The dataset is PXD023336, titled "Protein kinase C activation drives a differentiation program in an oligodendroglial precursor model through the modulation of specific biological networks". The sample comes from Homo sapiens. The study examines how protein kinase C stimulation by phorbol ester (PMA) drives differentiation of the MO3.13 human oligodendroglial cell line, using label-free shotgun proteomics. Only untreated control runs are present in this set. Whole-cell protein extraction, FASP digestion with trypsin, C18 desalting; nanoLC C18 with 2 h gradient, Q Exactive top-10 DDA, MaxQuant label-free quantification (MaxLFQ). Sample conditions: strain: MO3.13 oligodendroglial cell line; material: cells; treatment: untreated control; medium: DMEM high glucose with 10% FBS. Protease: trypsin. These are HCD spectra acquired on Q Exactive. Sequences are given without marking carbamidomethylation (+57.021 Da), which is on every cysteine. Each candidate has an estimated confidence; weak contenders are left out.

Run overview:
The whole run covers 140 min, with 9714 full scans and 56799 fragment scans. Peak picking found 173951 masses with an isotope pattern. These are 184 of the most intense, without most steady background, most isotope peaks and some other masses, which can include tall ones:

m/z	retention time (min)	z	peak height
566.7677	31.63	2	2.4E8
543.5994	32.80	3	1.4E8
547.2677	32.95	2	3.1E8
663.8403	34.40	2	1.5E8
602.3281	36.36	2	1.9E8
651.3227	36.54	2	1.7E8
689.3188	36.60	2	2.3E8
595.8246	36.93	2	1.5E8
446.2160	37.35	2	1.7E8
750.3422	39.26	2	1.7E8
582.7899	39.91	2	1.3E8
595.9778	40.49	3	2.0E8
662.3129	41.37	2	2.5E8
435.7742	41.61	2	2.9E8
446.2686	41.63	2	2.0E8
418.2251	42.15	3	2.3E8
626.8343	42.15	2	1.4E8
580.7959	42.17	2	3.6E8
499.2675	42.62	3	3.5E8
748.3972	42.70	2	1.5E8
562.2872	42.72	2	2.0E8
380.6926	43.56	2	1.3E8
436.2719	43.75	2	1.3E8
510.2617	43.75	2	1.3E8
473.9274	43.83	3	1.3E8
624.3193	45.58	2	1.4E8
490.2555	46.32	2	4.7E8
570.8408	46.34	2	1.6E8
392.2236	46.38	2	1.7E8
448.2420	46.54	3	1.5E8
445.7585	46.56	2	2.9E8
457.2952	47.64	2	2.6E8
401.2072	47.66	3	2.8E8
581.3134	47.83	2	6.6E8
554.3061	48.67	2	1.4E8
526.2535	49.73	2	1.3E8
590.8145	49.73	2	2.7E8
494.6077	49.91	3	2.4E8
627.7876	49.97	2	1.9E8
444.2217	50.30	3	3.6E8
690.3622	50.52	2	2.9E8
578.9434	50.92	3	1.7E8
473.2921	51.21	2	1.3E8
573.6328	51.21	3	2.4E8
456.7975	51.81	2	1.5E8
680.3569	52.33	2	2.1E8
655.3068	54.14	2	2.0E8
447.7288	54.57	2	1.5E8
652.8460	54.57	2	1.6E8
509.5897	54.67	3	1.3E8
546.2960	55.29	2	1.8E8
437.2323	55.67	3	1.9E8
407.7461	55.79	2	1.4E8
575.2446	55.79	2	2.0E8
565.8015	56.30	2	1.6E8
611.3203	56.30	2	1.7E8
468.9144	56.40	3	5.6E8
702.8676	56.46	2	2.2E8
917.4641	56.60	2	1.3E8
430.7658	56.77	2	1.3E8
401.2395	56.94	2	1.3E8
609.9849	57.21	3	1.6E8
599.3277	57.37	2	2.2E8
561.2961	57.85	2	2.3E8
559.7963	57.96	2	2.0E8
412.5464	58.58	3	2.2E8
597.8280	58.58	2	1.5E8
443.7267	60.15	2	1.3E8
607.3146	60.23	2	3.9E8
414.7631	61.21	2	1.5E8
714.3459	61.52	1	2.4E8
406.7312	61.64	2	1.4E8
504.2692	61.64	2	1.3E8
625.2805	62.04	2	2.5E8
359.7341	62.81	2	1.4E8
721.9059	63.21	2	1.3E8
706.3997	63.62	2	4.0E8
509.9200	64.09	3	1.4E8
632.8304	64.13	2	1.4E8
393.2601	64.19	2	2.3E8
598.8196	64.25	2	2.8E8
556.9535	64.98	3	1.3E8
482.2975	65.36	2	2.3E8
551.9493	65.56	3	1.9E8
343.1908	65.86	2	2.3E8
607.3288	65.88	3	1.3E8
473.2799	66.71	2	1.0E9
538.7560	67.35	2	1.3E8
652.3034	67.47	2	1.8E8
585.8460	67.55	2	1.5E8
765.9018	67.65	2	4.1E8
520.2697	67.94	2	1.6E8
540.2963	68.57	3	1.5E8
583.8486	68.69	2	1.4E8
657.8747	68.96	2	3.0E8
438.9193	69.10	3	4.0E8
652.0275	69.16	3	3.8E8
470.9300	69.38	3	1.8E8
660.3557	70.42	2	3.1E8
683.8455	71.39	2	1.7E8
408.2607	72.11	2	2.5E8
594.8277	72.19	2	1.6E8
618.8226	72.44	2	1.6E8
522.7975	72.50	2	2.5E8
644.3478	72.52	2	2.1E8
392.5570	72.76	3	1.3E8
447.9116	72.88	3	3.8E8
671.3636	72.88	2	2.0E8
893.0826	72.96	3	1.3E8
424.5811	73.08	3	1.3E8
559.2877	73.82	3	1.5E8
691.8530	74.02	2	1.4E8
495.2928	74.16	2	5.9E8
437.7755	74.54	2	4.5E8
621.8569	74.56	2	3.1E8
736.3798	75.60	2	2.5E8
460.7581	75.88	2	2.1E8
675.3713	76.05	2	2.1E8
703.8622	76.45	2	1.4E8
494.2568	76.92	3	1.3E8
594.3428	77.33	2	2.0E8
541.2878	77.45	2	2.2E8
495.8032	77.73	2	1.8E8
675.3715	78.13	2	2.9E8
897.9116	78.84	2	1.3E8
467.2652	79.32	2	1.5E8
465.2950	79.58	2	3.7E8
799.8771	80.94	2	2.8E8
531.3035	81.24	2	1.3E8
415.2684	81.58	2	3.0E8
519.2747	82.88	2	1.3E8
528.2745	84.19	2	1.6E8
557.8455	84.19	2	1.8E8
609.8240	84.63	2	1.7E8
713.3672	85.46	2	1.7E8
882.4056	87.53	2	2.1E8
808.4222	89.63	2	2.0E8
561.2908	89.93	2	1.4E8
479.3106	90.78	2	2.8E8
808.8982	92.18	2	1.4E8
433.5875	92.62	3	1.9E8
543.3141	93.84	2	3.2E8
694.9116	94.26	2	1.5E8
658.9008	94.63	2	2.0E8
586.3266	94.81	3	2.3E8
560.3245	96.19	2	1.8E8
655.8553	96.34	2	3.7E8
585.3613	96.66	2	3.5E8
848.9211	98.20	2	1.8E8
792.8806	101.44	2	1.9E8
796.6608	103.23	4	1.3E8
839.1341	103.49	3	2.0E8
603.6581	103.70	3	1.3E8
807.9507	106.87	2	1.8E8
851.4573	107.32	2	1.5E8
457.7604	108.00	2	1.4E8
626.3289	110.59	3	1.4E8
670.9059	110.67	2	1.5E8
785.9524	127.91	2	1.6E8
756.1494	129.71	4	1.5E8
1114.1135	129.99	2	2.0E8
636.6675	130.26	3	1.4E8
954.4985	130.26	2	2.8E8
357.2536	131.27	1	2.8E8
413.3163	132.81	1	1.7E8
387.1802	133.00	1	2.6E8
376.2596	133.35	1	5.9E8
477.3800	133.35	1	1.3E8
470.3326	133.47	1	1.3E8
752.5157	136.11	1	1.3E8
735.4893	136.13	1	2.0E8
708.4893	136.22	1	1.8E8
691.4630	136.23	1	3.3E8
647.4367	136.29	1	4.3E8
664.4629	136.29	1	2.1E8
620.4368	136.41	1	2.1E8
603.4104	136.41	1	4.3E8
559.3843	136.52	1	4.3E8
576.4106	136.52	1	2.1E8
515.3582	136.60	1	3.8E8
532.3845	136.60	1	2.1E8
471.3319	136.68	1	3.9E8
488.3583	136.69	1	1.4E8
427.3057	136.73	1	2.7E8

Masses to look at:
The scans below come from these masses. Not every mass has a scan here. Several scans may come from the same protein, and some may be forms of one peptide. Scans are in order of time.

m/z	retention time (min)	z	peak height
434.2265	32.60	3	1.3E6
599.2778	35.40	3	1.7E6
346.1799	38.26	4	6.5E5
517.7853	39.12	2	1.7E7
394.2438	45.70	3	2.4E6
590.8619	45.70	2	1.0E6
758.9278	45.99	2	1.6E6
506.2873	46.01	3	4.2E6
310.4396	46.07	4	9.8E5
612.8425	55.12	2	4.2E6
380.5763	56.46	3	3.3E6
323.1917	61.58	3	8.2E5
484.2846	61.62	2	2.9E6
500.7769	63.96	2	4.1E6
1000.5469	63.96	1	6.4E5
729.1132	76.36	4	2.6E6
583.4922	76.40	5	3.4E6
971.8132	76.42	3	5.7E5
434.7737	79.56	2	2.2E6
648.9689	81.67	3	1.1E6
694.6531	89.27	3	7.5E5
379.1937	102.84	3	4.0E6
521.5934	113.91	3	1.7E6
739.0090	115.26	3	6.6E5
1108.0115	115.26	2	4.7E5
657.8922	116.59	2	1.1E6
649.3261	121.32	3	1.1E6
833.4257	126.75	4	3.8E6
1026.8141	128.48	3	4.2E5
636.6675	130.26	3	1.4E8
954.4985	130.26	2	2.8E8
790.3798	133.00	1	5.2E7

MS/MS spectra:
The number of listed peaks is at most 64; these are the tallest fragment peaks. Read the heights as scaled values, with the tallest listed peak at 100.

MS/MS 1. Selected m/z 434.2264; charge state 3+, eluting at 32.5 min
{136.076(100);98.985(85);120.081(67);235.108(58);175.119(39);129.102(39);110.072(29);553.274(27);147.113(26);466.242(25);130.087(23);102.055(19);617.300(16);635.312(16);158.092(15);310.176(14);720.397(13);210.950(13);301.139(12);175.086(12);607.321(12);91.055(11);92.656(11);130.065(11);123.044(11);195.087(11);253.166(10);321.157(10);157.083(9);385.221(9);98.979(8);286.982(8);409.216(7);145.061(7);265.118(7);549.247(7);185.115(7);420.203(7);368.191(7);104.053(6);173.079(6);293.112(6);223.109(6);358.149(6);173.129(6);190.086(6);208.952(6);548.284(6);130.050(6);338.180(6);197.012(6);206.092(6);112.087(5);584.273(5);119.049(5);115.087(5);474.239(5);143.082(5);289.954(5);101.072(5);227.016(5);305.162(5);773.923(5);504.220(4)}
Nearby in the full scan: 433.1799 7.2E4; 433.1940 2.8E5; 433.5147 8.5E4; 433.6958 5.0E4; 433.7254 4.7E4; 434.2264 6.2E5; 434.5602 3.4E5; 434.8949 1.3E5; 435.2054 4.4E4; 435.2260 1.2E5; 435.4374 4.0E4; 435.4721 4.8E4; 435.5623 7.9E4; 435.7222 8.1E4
Likeliest peptide: IRDYSLSGAYR
Match probability: 99%
Fragment ions:
136.076	immonium Y
175.119	y1
553.274	y5
466.242	y4
617.300	b5-H2O
635.312	b5
158.092	y1-NH3
607.321	a5
253.166	b2-NH3
321.157	y2-NH3
385.221	b3
409.216	y3
368.191	b3-NH3
548.284	b4
338.180	y2
112.087	immonium R-NH3

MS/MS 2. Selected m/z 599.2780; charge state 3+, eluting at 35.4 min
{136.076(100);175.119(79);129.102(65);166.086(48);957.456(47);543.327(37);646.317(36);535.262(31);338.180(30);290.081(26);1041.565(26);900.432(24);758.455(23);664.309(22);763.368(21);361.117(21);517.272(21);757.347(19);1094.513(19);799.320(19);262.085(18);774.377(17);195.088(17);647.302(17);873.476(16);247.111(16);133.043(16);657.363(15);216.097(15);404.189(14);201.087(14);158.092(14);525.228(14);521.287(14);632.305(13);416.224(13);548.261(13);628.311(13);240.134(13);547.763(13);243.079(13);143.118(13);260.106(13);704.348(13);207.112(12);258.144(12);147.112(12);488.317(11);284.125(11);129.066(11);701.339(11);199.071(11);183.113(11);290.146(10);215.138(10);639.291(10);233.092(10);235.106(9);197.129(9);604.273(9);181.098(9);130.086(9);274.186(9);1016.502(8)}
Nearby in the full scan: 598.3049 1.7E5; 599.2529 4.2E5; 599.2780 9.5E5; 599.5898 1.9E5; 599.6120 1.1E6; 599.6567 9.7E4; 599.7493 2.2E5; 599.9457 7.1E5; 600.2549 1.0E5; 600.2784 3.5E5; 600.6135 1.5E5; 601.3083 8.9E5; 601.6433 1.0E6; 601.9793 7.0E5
Likeliest peptide: VCEALEHGHVEWSSR
Match probability: 99%
Fragment ions:
175.119	y1
957.456	y8
535.262	y4
900.432	y7
664.309	y5
763.368	y6
361.117	internal CEA
1094.513	y9
133.043	immonium C(cam)
158.092	y1-NH3
548.261	y9++ M+1
547.763	y9++
260.106	b2
704.348	y12++

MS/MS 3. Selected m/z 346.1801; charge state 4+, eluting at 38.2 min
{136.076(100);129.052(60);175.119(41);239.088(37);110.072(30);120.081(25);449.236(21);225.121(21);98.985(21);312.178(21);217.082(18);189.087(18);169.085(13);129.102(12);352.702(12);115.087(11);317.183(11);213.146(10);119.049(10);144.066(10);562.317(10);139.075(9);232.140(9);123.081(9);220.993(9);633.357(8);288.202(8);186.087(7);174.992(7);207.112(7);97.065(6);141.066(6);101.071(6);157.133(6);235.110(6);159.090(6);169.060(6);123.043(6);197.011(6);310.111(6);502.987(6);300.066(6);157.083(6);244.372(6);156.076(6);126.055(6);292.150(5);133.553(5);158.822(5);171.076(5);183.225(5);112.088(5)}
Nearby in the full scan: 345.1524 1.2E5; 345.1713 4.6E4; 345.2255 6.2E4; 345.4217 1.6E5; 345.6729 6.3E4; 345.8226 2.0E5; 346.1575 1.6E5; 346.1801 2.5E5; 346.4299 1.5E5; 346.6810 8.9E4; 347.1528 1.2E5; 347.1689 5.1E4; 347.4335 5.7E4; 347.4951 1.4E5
Likeliest peptide: DTGQLYAALHHR
Match probability: 99%
Fragment ions:
136.076	immonium Y
175.119	y1
110.072	immonium H
449.236	y3
225.121	y3++
312.178	y2
217.082	b2
189.087	a2
352.702	y6++
317.183	y5++
562.317	y4
633.357	y5
186.087	internal GQ
207.112	internal YA-CO
101.071	immonium Q
235.110	internal YA
112.088	immonium R-NH3

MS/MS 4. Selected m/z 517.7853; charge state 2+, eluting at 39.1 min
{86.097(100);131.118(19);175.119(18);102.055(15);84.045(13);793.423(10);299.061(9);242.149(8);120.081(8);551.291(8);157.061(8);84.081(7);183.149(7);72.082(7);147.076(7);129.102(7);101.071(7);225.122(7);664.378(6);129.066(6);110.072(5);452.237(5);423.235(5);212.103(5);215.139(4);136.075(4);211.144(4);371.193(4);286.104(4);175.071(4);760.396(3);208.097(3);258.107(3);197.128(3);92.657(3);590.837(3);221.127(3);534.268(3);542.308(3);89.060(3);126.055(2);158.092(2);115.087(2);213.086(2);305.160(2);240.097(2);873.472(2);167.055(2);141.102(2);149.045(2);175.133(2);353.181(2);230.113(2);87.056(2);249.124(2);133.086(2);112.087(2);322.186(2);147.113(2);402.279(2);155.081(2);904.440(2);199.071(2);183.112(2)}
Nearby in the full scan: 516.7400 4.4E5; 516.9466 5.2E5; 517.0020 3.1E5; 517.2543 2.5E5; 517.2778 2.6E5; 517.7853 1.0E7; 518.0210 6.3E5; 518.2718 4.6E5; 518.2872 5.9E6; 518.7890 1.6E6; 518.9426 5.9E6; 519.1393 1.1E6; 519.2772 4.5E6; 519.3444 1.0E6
Likeliest peptide: IQEIQTFR
Match probability: 99%
Fragment ions:
86.097	immonium L/I
175.119	y1
102.055	immonium E
84.045	immonium E-H2O
793.423	y6
242.149	b2
120.081	immonium F
551.291	y4
101.071	immonium Q
225.122	b2-NH3
664.378	y5
452.237	y7-H2O++
423.235	y3
212.103	internal QT-H2O
371.193	b3
258.107	internal QE
221.127	internal TF-CO
534.268	y4-NH3
158.092	y1-NH3
305.160	y2-NH3
240.097	internal QE-H2O
353.181	b3-H2O
230.113	internal QT
249.124	internal TF
112.087	immonium R-NH3
322.186	y2

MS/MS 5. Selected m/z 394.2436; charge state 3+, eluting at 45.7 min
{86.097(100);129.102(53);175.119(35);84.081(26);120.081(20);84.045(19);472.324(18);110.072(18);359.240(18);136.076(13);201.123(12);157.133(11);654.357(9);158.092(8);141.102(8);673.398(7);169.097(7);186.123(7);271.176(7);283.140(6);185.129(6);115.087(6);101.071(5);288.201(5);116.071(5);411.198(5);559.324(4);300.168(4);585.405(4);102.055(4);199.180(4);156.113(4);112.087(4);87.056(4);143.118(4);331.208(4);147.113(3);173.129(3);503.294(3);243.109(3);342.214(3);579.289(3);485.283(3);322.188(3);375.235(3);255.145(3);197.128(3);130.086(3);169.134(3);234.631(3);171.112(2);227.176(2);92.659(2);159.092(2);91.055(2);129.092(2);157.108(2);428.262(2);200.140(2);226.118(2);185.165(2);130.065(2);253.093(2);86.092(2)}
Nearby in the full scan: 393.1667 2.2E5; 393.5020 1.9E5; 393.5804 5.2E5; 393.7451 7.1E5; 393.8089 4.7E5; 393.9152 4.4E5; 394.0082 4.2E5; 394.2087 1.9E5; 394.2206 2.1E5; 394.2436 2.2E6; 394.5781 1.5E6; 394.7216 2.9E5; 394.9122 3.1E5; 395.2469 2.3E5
Likeliest peptide: GKPANQLLALR
Match probability: 99%
Fragment ions:
86.097	immonium L/I
175.119	y1
84.081	immonium K-NH3
84.045	immonium Q-NH3
472.324	y4
359.240	y3
157.133	internal LA-CO
158.092	y1-NH3
169.097	b2-NH3
186.123	b2
271.176	y2-NH3
283.140	internal PAN
185.129	internal LA
101.071	immonium Q
288.201	y2
411.198	internal PANQ
585.405	y5
199.180	internal LL-CO
112.087	immonium R-NH3
87.056	immonium N
243.109	internal NQ
342.214	y3-NH3
579.289	b6-NH3
375.235	y10+++
234.631	b5++
227.176	internal LL
157.108	y1-H2O
226.118	b5-NH3++

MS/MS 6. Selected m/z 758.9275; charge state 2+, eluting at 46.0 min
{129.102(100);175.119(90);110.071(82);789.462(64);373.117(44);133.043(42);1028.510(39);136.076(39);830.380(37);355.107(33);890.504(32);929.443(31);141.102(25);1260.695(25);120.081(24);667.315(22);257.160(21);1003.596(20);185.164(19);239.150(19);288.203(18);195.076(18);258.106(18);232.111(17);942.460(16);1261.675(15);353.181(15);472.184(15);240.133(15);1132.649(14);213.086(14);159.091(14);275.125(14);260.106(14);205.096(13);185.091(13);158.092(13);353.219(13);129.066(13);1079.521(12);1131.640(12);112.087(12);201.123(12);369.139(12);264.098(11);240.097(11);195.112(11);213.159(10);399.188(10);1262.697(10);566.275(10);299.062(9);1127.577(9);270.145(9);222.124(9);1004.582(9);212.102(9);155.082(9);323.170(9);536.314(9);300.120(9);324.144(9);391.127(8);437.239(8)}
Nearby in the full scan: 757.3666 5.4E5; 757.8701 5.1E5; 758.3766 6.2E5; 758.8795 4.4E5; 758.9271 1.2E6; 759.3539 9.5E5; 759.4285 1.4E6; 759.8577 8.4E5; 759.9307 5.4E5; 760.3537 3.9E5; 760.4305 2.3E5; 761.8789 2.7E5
Likeliest peptide: KQEQLTPGVVYVR
Match probability: 99%
Fragment ions:
175.119	y1
789.462	y7
136.076	immonium Y
890.504	y8
1260.695	y11
257.160	b2
1003.596	y9
239.150	b2-H2O
240.133	b2-NH3
1132.649	y10 M+1
158.092	y1-NH3
353.219	internal PGVV
1131.640	y10
112.087	immonium R-NH3
536.314	y4
437.239	y8-NH3++
Probable second peptide in the scan: ETCVVVYTGYGNR, charge 2, m/z 759.35; its peaks: b3 391.127, y6 667.315, y7 830.380, y8 929.443, y9 1028.510, y10 1127.577

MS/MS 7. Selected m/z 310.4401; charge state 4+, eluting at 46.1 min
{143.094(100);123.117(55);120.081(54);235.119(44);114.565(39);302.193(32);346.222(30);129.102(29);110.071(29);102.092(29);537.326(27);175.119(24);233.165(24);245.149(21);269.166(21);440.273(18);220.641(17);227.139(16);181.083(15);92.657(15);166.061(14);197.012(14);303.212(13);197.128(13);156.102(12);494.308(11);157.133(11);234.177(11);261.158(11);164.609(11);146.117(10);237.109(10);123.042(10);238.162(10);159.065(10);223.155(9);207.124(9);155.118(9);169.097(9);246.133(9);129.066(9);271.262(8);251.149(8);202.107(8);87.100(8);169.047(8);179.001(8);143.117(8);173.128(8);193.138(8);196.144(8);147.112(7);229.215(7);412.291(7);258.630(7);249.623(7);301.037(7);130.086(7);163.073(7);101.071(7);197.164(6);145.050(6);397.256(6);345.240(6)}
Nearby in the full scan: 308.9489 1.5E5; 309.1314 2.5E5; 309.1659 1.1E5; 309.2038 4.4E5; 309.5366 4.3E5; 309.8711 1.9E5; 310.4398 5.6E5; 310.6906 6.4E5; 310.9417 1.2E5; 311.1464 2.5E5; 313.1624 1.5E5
Likeliest peptide: LFTVQIPHKR
Match probability: 99%
Fragment ions:
120.081	immonium F
110.071	immonium H
537.326	y4
175.119	y1
233.165	a2
269.166	y4++
440.273	y3
220.641	y3++
303.212	y2
261.158	b2
101.071	immonium Q

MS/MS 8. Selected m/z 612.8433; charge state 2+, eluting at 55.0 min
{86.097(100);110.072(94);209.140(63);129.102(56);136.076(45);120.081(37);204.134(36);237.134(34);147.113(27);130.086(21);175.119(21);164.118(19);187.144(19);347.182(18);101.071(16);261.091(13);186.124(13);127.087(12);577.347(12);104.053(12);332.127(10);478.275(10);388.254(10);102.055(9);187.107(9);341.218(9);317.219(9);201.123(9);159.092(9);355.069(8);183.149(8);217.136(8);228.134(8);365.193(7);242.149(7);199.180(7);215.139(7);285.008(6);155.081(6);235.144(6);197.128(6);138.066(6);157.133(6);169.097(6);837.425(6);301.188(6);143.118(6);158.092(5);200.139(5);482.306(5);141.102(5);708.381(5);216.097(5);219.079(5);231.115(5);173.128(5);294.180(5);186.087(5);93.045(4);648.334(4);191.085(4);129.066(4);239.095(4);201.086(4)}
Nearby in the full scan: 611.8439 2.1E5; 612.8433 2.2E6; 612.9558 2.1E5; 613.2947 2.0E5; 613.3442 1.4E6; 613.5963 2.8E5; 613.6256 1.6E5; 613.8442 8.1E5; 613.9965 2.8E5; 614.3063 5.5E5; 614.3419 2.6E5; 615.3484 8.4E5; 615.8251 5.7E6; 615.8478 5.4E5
Likeliest peptide: HVQLVMEAIGK
Match probability: 99%
Fragment ions:
86.097	immonium L/I
110.072	immonium H
209.140	a2
129.102	y1-H2O
204.134	y2
237.134	b2
147.113	y1
130.086	y1-NH3
347.182	b3-H2O
101.071	immonium Q
261.091	internal ME
186.124	y2-H2O
577.347	b5
104.053	immonium M
332.127	internal MEA
478.275	b4
388.254	y4
102.055	immonium E
187.107	y2-NH3
341.218	internal VQL
317.219	y3
228.134	internal VQ
365.193	b3
242.149	internal QL
837.425	b7
200.139	internal VQ-CO
708.381	b6
231.115	internal VM
648.334	y6
201.086	internal EA

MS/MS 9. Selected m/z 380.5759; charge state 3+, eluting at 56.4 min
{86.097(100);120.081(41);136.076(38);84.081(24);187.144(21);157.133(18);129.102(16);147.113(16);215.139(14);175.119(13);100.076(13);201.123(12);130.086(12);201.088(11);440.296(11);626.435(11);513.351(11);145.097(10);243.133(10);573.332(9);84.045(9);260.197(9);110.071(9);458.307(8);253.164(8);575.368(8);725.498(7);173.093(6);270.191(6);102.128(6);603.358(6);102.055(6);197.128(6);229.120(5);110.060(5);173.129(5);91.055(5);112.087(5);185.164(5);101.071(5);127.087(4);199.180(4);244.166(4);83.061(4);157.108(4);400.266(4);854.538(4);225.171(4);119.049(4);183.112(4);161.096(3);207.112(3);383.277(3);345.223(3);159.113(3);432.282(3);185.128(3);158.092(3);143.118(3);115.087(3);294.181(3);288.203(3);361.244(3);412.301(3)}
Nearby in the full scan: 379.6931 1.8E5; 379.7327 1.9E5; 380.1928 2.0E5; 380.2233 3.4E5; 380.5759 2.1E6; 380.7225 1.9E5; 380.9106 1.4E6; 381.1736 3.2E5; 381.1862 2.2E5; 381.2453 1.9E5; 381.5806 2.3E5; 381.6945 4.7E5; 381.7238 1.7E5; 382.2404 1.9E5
Likeliest peptide: ATLEVILRPK
Match probability: 99%
Fragment ions:
86.097	immonium L/I
84.081	immonium K-NH3
129.102	y1-H2O
147.113	y1
130.086	y1-NH3
626.435	y5
513.351	y4
145.097	a2
84.045	immonium E-H2O
725.498	y6
173.093	b2
102.055	immonium E
112.087	immonium R-NH3
244.166	y2
400.266	y3
854.538	y7
383.277	internal ILR

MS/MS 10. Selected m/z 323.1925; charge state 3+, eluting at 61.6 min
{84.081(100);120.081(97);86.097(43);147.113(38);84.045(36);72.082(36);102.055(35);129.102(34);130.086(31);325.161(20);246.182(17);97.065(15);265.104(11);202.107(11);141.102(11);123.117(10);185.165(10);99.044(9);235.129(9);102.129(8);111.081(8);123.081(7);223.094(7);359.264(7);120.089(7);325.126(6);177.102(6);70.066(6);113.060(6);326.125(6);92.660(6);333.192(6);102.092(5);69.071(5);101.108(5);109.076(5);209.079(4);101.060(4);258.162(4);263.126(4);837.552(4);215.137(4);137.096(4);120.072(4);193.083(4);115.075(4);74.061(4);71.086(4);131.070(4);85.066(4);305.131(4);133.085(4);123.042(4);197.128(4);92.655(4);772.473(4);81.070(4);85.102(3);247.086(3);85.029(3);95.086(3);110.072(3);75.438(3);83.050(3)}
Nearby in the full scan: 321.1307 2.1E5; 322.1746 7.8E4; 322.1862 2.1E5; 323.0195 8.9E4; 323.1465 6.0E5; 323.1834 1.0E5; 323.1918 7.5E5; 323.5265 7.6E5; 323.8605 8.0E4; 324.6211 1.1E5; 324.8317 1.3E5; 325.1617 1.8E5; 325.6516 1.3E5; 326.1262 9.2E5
Likeliest peptide: KFGFELVK
Match probability: 85%
Fragment ions:
84.081	immonium K-NH3
120.081	immonium F
86.097	immonium L/I
147.113	y1
84.045	immonium E-H2O
72.082	immonium V
102.055	immonium E
129.102	y1-H2O
130.086	y1-NH3
246.182	y2
359.264	y3
333.192	b3
101.108	a1
258.162	b2-H2O
74.061	y1++

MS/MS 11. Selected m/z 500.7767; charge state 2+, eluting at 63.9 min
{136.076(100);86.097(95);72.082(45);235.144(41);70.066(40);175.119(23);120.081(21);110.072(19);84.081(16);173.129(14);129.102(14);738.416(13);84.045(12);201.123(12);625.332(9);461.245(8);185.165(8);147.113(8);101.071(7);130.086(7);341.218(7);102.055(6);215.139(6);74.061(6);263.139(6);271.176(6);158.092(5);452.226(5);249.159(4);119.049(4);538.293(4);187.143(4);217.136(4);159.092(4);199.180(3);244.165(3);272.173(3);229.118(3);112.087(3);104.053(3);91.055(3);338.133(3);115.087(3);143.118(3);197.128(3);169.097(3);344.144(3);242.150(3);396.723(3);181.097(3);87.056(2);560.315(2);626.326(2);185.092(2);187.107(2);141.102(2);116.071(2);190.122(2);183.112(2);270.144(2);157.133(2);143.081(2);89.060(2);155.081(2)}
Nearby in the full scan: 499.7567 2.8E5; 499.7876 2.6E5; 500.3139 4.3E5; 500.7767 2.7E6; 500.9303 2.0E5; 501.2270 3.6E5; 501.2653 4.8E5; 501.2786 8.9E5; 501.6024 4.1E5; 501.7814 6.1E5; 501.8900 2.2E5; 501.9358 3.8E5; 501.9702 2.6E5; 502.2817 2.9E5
Likeliest peptide: YVLSSYLR
Match probability: 98%
Fragment ions:
136.076	immonium Y
86.097	immonium L/I
72.082	immonium V
235.144	a2
175.119	y1
173.129	internal LS-CO
738.416	y6
201.123	internal LS
625.332	y5
263.139	b2
271.176	y2-NH3
158.092	y1-NH3
538.293	y4
112.087	immonium R-NH3
338.133	internal SSY
183.112	internal LS-H2O

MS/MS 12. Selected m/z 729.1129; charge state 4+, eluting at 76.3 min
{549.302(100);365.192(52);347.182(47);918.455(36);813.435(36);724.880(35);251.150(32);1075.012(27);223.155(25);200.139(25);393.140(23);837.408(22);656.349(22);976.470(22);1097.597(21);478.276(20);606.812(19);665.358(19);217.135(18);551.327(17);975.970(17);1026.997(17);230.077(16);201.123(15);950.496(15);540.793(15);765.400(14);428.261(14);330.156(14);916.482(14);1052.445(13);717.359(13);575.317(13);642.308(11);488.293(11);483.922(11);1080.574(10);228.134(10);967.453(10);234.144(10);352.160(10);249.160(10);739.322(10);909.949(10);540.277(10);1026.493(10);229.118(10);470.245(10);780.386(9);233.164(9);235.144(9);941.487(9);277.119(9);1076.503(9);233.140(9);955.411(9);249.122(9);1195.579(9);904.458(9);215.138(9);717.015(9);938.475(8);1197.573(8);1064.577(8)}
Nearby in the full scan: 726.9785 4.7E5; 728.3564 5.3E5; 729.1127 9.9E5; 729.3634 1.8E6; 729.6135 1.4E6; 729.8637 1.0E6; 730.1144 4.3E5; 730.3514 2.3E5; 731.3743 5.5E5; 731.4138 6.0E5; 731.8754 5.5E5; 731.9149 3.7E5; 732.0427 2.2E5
Likeliest peptide: NIHLWTPTDGGSWHVDQRPFVGHTR
Match probability: 99%
Fragment ions:
549.302	y9++
365.192	b3
347.182	b3-H2O
918.455	y16++
813.435	y7
724.880	y12++
251.150	internal IH
1075.012	y19++
223.155	internal IH-CO
200.139	a2
656.349	y11++
976.470	y17++ M+1
1097.597	y9
478.276	b4
606.812	y10++
975.970	y17++
1026.997	y18++ M+1
230.077	internal DGG
540.793	y9-NH3++
765.400	b6
1080.574	y9-NH3
228.134	b2
967.453	y17-NH3++
352.160	internal HVD
909.949	y16-NH3++
1026.493	y18++
470.245	y4
717.015	y19+++

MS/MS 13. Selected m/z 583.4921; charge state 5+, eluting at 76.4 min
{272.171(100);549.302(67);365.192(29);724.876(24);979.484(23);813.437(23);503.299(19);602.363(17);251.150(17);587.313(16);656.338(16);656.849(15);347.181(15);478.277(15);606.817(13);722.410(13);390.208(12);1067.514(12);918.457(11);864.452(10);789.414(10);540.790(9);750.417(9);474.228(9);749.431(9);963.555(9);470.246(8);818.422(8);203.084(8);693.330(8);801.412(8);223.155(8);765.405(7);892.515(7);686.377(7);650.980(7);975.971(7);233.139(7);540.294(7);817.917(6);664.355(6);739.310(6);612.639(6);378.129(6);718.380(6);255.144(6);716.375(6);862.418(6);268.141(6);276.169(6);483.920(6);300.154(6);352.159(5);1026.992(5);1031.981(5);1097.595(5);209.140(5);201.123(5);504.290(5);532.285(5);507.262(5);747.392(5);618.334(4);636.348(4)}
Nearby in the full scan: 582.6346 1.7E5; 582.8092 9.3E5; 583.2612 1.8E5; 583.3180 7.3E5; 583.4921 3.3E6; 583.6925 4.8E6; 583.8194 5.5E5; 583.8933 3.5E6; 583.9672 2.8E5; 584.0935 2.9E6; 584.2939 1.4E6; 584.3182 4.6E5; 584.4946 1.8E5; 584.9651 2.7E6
Same neutral mass as scan 12, at another charge and at about the same time. Recurring here: that scan's y4, y7, y9, y9++, y10++, y12++, y16++ and y17++.
Likeliest peptide: NIHLWTPTDGGSWHVDQRPFVGHTR
Match probability: 99%
Fragment ions:
549.302	y9++
365.192	b3
724.876	y12++
813.437	y7
347.181	b3-H2O
478.277	b4
606.817	y10++
918.457	y16++
540.790	y9-NH3++
470.246	y4
818.422	y13++ M+1
765.405	b6
650.980	y17+++
975.971	y17++
540.294	y9-H2O++
817.917	y13++
664.355	b5
612.639	y16+++
716.375	y6
276.169	y2
352.159	internal HVD
1097.595	y9
747.392	b6-H2O
Probable second peptide in the scan: ALDDFVLGSAR, charge 2, m/z 582.31; its peaks: b3 300.154, y4 390.208, y6 602.363, y7 749.431, y8 864.452, y9 979.484

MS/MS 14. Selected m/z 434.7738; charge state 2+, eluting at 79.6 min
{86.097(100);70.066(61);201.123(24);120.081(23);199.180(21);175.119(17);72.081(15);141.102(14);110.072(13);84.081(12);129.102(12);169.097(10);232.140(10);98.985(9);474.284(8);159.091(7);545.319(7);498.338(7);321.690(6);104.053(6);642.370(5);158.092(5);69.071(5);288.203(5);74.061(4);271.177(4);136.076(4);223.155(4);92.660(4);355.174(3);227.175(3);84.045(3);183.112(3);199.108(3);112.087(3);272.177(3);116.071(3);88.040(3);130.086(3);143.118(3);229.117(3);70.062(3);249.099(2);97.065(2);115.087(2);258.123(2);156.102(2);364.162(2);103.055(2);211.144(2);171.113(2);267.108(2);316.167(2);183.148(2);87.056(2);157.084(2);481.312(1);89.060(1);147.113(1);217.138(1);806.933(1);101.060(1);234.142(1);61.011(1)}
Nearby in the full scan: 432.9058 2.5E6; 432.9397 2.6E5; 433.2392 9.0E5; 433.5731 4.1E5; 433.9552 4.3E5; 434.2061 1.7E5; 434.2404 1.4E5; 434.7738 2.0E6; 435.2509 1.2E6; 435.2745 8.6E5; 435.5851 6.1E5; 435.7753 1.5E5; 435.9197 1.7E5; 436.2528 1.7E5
Likeliest peptide: LLPAWIR
Match probability: 99%
Fragment ions:
86.097	immonium L/I
70.066	immonium P
199.180	a2
175.119	y1
141.102	internal PA-CO
169.097	internal PA
474.284	y3
159.091	immonium W
545.319	y4
321.690	y5++
642.370	y5
158.092	y1-NH3
288.203	y2
271.177	y2-NH3
355.174	internal PAW
227.175	b2
112.087	immonium R-NH3
258.123	internal AW
211.144	internal LP
183.148	internal LP-CO

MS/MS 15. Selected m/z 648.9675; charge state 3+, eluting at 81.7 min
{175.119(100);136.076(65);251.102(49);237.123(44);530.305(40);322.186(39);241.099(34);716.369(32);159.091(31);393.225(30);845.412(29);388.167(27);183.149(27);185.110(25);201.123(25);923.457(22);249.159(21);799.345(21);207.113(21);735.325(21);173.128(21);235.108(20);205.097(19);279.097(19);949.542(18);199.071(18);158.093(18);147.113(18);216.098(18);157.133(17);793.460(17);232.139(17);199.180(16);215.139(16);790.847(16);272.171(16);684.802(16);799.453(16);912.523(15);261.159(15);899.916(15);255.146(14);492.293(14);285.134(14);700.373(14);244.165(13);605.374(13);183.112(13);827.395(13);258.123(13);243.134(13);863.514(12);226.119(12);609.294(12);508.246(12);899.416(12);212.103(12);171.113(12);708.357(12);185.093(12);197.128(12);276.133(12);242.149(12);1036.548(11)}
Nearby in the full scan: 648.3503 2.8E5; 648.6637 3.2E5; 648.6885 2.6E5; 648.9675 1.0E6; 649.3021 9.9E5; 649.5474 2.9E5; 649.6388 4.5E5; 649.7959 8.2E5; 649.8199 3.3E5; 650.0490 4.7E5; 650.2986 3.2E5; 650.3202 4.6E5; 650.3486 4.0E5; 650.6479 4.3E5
Likeliest peptide: FSIQTMCPIEGEGNIAR plus a sodium ion in place of a proton (+21.982 Da), site not determined
Match probability: 90%
Fragment ions:
175.119	y1
530.305	y5
716.369	y7
207.113	a2
735.325	y13++
235.108	b2
158.093	y1-NH3
790.847	y14-NH3++
684.802	y12++
899.916	y16++ M+1
899.416	y16++

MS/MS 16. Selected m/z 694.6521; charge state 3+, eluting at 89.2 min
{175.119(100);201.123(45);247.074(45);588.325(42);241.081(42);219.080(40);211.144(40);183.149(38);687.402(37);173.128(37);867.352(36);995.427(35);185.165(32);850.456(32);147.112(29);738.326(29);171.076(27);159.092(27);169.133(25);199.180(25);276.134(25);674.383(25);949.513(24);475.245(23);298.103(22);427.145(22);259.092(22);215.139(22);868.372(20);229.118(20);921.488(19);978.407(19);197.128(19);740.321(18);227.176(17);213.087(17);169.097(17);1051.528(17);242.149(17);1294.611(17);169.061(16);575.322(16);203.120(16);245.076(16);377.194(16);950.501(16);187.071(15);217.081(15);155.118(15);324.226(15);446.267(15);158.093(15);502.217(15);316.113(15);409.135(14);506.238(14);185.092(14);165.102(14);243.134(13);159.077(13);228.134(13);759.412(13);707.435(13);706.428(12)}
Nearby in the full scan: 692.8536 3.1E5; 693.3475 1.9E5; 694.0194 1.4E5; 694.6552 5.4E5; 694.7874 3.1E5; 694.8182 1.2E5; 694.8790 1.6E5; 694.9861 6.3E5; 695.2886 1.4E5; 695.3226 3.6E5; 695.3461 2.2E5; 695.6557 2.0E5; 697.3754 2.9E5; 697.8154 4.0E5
Likeliest peptide: EGEELVMDEEAYVLYHR
Match probability: 99%
Fragment ions:
175.119	y1
588.325	y4
687.402	y5
850.456	y6
475.245	y3
298.103	b3-H2O
427.145	b4-H2O
921.488	y7
1294.611	y10
169.061	b2-H2O
187.071	b2
158.093	y1-NH3
316.113	b3
159.077	a2

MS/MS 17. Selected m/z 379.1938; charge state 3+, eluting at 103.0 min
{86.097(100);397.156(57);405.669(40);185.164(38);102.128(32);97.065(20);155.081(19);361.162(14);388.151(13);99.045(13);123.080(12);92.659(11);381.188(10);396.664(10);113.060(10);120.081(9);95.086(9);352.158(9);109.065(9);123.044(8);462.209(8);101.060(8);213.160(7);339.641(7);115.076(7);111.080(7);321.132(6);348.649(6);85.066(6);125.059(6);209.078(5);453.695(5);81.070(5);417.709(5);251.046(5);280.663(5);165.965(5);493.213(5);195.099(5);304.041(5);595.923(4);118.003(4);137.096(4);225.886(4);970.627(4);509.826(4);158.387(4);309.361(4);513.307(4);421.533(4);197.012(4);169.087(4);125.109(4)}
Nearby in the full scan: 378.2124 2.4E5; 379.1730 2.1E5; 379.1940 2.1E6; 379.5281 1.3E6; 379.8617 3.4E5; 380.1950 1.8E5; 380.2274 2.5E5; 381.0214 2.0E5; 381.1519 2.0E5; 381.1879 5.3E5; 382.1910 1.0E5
Likeliest peptide: IVLSCDDSVK
Match probability: 60%
Fragment ions:
86.097	immonium L/I
397.156	y7-NH3++
405.669	y7++
185.164	a2
396.664	y7-H2O++
462.209	y8++
213.160	b2
453.695	y8-NH3++

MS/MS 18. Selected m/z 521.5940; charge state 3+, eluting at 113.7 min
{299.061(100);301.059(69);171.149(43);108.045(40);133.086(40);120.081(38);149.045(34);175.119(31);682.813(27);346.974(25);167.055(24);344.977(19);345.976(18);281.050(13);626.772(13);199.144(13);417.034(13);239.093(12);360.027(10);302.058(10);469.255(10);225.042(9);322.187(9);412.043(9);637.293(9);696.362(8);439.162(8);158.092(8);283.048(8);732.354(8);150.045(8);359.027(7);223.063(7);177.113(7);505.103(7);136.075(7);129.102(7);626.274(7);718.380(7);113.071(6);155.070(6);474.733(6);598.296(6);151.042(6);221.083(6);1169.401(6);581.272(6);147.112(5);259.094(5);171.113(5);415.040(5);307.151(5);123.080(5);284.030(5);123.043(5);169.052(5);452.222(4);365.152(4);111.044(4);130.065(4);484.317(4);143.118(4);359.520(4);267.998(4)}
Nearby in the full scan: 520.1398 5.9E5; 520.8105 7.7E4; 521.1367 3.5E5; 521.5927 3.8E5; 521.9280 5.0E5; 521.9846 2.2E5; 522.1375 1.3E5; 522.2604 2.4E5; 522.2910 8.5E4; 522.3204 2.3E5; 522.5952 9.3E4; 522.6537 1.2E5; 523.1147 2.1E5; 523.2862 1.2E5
Likeliest peptide: VVIGMDVAASEFFR with a sodium ion in place of a proton (+21.982 Da); the site is not settled
Match probability: 90%
Fragment ions:
171.149	a2
120.081	immonium F
175.119	y1
682.813	y12++
199.144	b2
469.255	y3
322.187	y2
637.293	b6
439.162	internal IGMD[+21.9819]
158.092	y1-NH3
732.354	y13++
626.274	y11++
598.296	y4
581.272	y4-NH3

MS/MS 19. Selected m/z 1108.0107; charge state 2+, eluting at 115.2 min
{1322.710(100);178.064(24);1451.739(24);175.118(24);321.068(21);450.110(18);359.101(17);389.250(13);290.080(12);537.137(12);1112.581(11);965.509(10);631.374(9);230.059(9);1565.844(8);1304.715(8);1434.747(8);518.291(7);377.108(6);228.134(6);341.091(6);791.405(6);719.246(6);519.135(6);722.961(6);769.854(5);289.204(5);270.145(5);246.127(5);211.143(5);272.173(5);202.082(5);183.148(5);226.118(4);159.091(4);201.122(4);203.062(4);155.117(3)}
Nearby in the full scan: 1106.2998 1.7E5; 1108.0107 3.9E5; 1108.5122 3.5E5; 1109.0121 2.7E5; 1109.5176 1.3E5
Likeliest peptide: CCESNLEPLFNGYIETLR
Match probability: 99%
Fragment ions:
1322.710	y11
1451.739	y12
175.118	y1
321.068	b2
450.110	b3
389.250	y3
290.080	internal CE
537.137	b4
1112.581	y9
965.509	y8
631.374	y5
1304.715	y11-H2O
518.291	y4
228.134	internal NL
519.135	b4-H2O
211.143	internal PL
202.082	internal SN
183.148	internal PL-CO

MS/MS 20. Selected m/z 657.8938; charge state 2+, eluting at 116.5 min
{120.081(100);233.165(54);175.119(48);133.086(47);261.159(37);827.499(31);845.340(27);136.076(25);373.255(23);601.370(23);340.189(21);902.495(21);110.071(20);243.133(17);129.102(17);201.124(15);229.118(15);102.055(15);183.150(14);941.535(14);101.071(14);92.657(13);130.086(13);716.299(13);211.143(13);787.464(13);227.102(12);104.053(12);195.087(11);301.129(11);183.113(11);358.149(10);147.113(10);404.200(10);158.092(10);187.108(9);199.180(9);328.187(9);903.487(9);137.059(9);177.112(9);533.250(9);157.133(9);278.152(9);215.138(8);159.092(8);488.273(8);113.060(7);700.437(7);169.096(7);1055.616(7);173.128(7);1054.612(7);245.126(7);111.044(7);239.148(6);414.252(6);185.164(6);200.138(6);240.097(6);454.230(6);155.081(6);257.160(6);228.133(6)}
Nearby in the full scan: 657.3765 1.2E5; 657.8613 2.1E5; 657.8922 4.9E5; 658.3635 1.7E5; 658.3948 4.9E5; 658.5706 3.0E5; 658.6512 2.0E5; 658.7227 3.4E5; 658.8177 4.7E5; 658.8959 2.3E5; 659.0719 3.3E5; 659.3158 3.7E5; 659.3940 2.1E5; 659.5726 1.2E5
Likeliest peptide: FLINPELIISR
Match probability: 90%
Fragment ions:
120.081	immonium F
233.165	a2
175.119	y1
261.159	b2
827.499	y7
340.189	internal PEL
102.055	immonium E
941.535	y8
158.092	y1-NH3
1055.616	y9 M+1
1054.612	y9
245.126	y2-NH3
414.252	y7++
454.230	internal INPE

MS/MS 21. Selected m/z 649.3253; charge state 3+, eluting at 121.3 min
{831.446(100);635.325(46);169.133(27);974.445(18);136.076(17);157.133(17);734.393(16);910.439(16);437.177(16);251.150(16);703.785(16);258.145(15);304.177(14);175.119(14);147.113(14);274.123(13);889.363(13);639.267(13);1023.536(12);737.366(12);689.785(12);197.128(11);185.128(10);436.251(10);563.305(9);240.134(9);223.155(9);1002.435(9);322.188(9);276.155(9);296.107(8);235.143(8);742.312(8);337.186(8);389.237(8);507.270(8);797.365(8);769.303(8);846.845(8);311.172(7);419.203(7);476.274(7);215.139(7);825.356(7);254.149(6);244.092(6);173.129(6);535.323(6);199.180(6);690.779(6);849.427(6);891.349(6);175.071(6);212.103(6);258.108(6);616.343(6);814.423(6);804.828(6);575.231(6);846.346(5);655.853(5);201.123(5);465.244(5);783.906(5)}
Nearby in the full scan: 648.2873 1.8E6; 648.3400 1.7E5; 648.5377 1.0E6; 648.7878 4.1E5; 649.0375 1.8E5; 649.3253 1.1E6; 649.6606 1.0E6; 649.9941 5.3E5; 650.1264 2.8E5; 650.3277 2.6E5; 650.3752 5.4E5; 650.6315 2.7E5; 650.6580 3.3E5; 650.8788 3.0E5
Likeliest peptide: LAMQEFM[+15.9949]ILPVGAANFR + a sodium ion in place of a proton (+21.982 Da) (site open)
Match probability: 75%
Lower-ranked matches: LAM[+15.9949]QEFMILPVGAANFR and a sodium ion in place of a proton (+21.982 Da), position not fixed by the fragments (15%)
Fragment ions, assuming the first:
831.446	y8
635.325	y6
974.445	a8
157.133	a2
734.393	y7
304.177	y2-H2O
175.119	y1
889.363	b7
185.128	b2
1002.435	b8
322.188	y2
742.312	b6
507.270	y4
419.203	y3-NH3
825.356	b7-CH4SO
254.149	internal PVG
814.423	y8-NH3

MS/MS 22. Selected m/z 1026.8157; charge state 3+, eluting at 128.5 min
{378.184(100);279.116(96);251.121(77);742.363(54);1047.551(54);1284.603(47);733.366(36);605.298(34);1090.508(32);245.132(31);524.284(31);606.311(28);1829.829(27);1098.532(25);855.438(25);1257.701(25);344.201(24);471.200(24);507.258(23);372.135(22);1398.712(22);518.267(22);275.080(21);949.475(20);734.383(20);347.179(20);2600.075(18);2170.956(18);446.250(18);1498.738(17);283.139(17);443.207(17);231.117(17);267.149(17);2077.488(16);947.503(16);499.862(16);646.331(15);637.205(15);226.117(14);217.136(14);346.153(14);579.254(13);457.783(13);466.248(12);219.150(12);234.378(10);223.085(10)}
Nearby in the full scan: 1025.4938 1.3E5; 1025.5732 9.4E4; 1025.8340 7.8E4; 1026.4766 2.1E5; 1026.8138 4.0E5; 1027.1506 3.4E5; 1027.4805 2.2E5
Likeliest peptide: MFVMLPCGGVGVDTDTIWNELHSSNAAR with an M+1 precursor
Match probability: 90%
Fragment ions:
378.184	b3
279.116	b2
251.121	a2
742.363	y7
1284.603	y11
605.298	y6
245.132	internal ML
1829.829	y16
1098.532	y10
855.438	y8
344.201	internal VML
471.200	internal PCGGV
372.135	internal PCGG
518.267	y5
275.080	internal CGG
1498.738	y13
231.117	internal VM
217.136	internal ML-CO

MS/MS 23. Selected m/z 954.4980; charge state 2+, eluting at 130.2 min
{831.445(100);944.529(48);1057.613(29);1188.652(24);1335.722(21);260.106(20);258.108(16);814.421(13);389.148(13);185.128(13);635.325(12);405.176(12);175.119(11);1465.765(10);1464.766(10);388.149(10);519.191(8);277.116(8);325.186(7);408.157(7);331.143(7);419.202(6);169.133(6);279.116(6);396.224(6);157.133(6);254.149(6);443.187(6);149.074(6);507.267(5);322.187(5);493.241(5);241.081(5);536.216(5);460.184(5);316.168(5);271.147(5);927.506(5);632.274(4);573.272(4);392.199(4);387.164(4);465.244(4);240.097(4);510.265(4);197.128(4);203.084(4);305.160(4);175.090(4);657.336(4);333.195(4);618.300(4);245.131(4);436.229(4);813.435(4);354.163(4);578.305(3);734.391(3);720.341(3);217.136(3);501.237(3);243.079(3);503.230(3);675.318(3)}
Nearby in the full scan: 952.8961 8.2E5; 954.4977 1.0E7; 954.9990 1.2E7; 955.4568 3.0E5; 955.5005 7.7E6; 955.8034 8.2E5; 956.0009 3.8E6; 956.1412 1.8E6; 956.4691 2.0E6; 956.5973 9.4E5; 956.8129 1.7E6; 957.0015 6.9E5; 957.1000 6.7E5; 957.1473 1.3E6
Likeliest peptide: LAMQEFMILPVGAANFR
Match probability: 99%
Fragment ions:
831.445	y8
944.529	y9
1057.613	y10
1188.652	y11
1335.722	y12
260.106	internal MQ
258.108	internal QE
814.421	y8-NH3
389.148	internal MQE
185.128	b2
635.325	y6
405.176	internal QEF
175.119	y1
1465.765	y13 M+1
1464.766	y13
277.116	internal EF
325.186	internal PVGA
408.157	internal EFM
331.143	internal AMQ
419.202	y3-NH3
169.133	internal PV-CO
279.116	internal FM
396.224	internal PVGAA
157.133	a2
254.149	internal PVG
507.267	y4
322.187	y2
536.216	internal MQEF
460.184	internal AMQE
316.168	b3
927.506	y9-NH3
573.272	b5
392.199	internal FMI
387.164	internal QEF-H2O
240.097	internal QE-H2O
510.265	internal PVGAAN
197.128	internal PV
203.084	internal AM
305.160	y2-NH3
175.090	internal AM-CO
618.300	y6-NH3
245.131	internal MI
436.229	y3
578.305	y5
734.391	y7
720.341	b6
217.136	internal MI-CO

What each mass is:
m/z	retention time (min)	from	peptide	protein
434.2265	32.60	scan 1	IRDYSLSGAYR	PUS7
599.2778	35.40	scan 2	VCEALEHGHVEWSSR	OGFOD1
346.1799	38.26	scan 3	DTGQLYAALHHR	RANBP3
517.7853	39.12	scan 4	IQEIQTFR	CAP2
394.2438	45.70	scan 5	GKPANQLLALR	PLAA
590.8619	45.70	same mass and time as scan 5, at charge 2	GKPANQLLALR	PLAA
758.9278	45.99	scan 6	KQEQLTPGVVYVR	NIFK
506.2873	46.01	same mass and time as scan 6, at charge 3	KQEQLTPGVVYVR	NIFK
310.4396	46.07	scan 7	LFTVQIPHKR	PREB
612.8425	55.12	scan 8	HVQLVMEAIGK	RRP12
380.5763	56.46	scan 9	ATLEVILRPK	EXOSC5
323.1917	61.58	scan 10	KFGFELVK	RRP12
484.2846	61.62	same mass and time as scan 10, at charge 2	KFGFELVK	RRP12
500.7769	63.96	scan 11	YVLSSYLR	GINS4
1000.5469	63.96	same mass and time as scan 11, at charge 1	YVLSSYLR	GINS4
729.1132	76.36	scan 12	NIHLWTPTDGGSWHVDQRPFVGHTR	GRWD1
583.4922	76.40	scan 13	NIHLWTPTDGGSWHVDQRPFVGHTR	GRWD1
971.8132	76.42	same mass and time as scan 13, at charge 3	NIHLWTPTDGGSWHVDQRPFVGHTR	GRWD1
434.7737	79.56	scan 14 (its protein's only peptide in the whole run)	LLPAWIR	FOCAD (rests on one peptide)
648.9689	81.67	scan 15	FSIQTMCPIEGEGNIAR with a sodium ion in place of a proton (+21.982 Da); the site is not settled	AIMP2
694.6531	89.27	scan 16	EGEELVMDEEAYVLYHR	GRWD1
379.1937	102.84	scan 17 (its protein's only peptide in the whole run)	IVLSCDDSVK (uncertain)	TASOR2, if the peptide is right (rests on one peptide)
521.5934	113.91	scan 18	VVIGMDVAASEFFR with a sodium ion in place of a proton (+21.982 Da) (unlocalised)	ENO1
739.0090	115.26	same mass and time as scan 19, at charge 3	CCESNLEPLFNGYIETLR	-
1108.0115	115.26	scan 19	CCESNLEPLFNGYIETLR	-
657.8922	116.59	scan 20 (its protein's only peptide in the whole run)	FLINPELIISR	PARG (rests on one peptide)
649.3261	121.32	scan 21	LAMQEFM[+15.9949]ILPVGAANFR with a sodium ion in place of a proton (+21.982 Da) (unlocalised) (site uncertain)	ENO1
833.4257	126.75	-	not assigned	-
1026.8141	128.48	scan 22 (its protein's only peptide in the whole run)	MFVMLPCGGVGVDTDTIWNELHSSNAAR with an M+1 precursor	HDAC7 (rests on one peptide)
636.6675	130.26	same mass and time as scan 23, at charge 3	LAMQEFMILPVGAANFR	ENO1
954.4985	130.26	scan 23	LAMQEFMILPVGAANFR	ENO1
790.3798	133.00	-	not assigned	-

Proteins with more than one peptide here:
- Scans 8 and 10: 2 peptides of RRP12-like protein (RRP12, Q5JTH9). These scans cover residues 981-991 and 1014-1021 of its 1297 residues.
- Scans 12, 13 and 16: 2 peptides of Glutamate-rich WD repeat-containing protein 1 (GRWD1, Q9BQ67). These scans cover residues 43-59 and 238-262 of its 446 residues.
- Scans 18, 21 and 23: 2 peptides of Alpha-enolase (ENO1, P06733). These scans cover residues 163-179 and 240-253 of its 434 residues.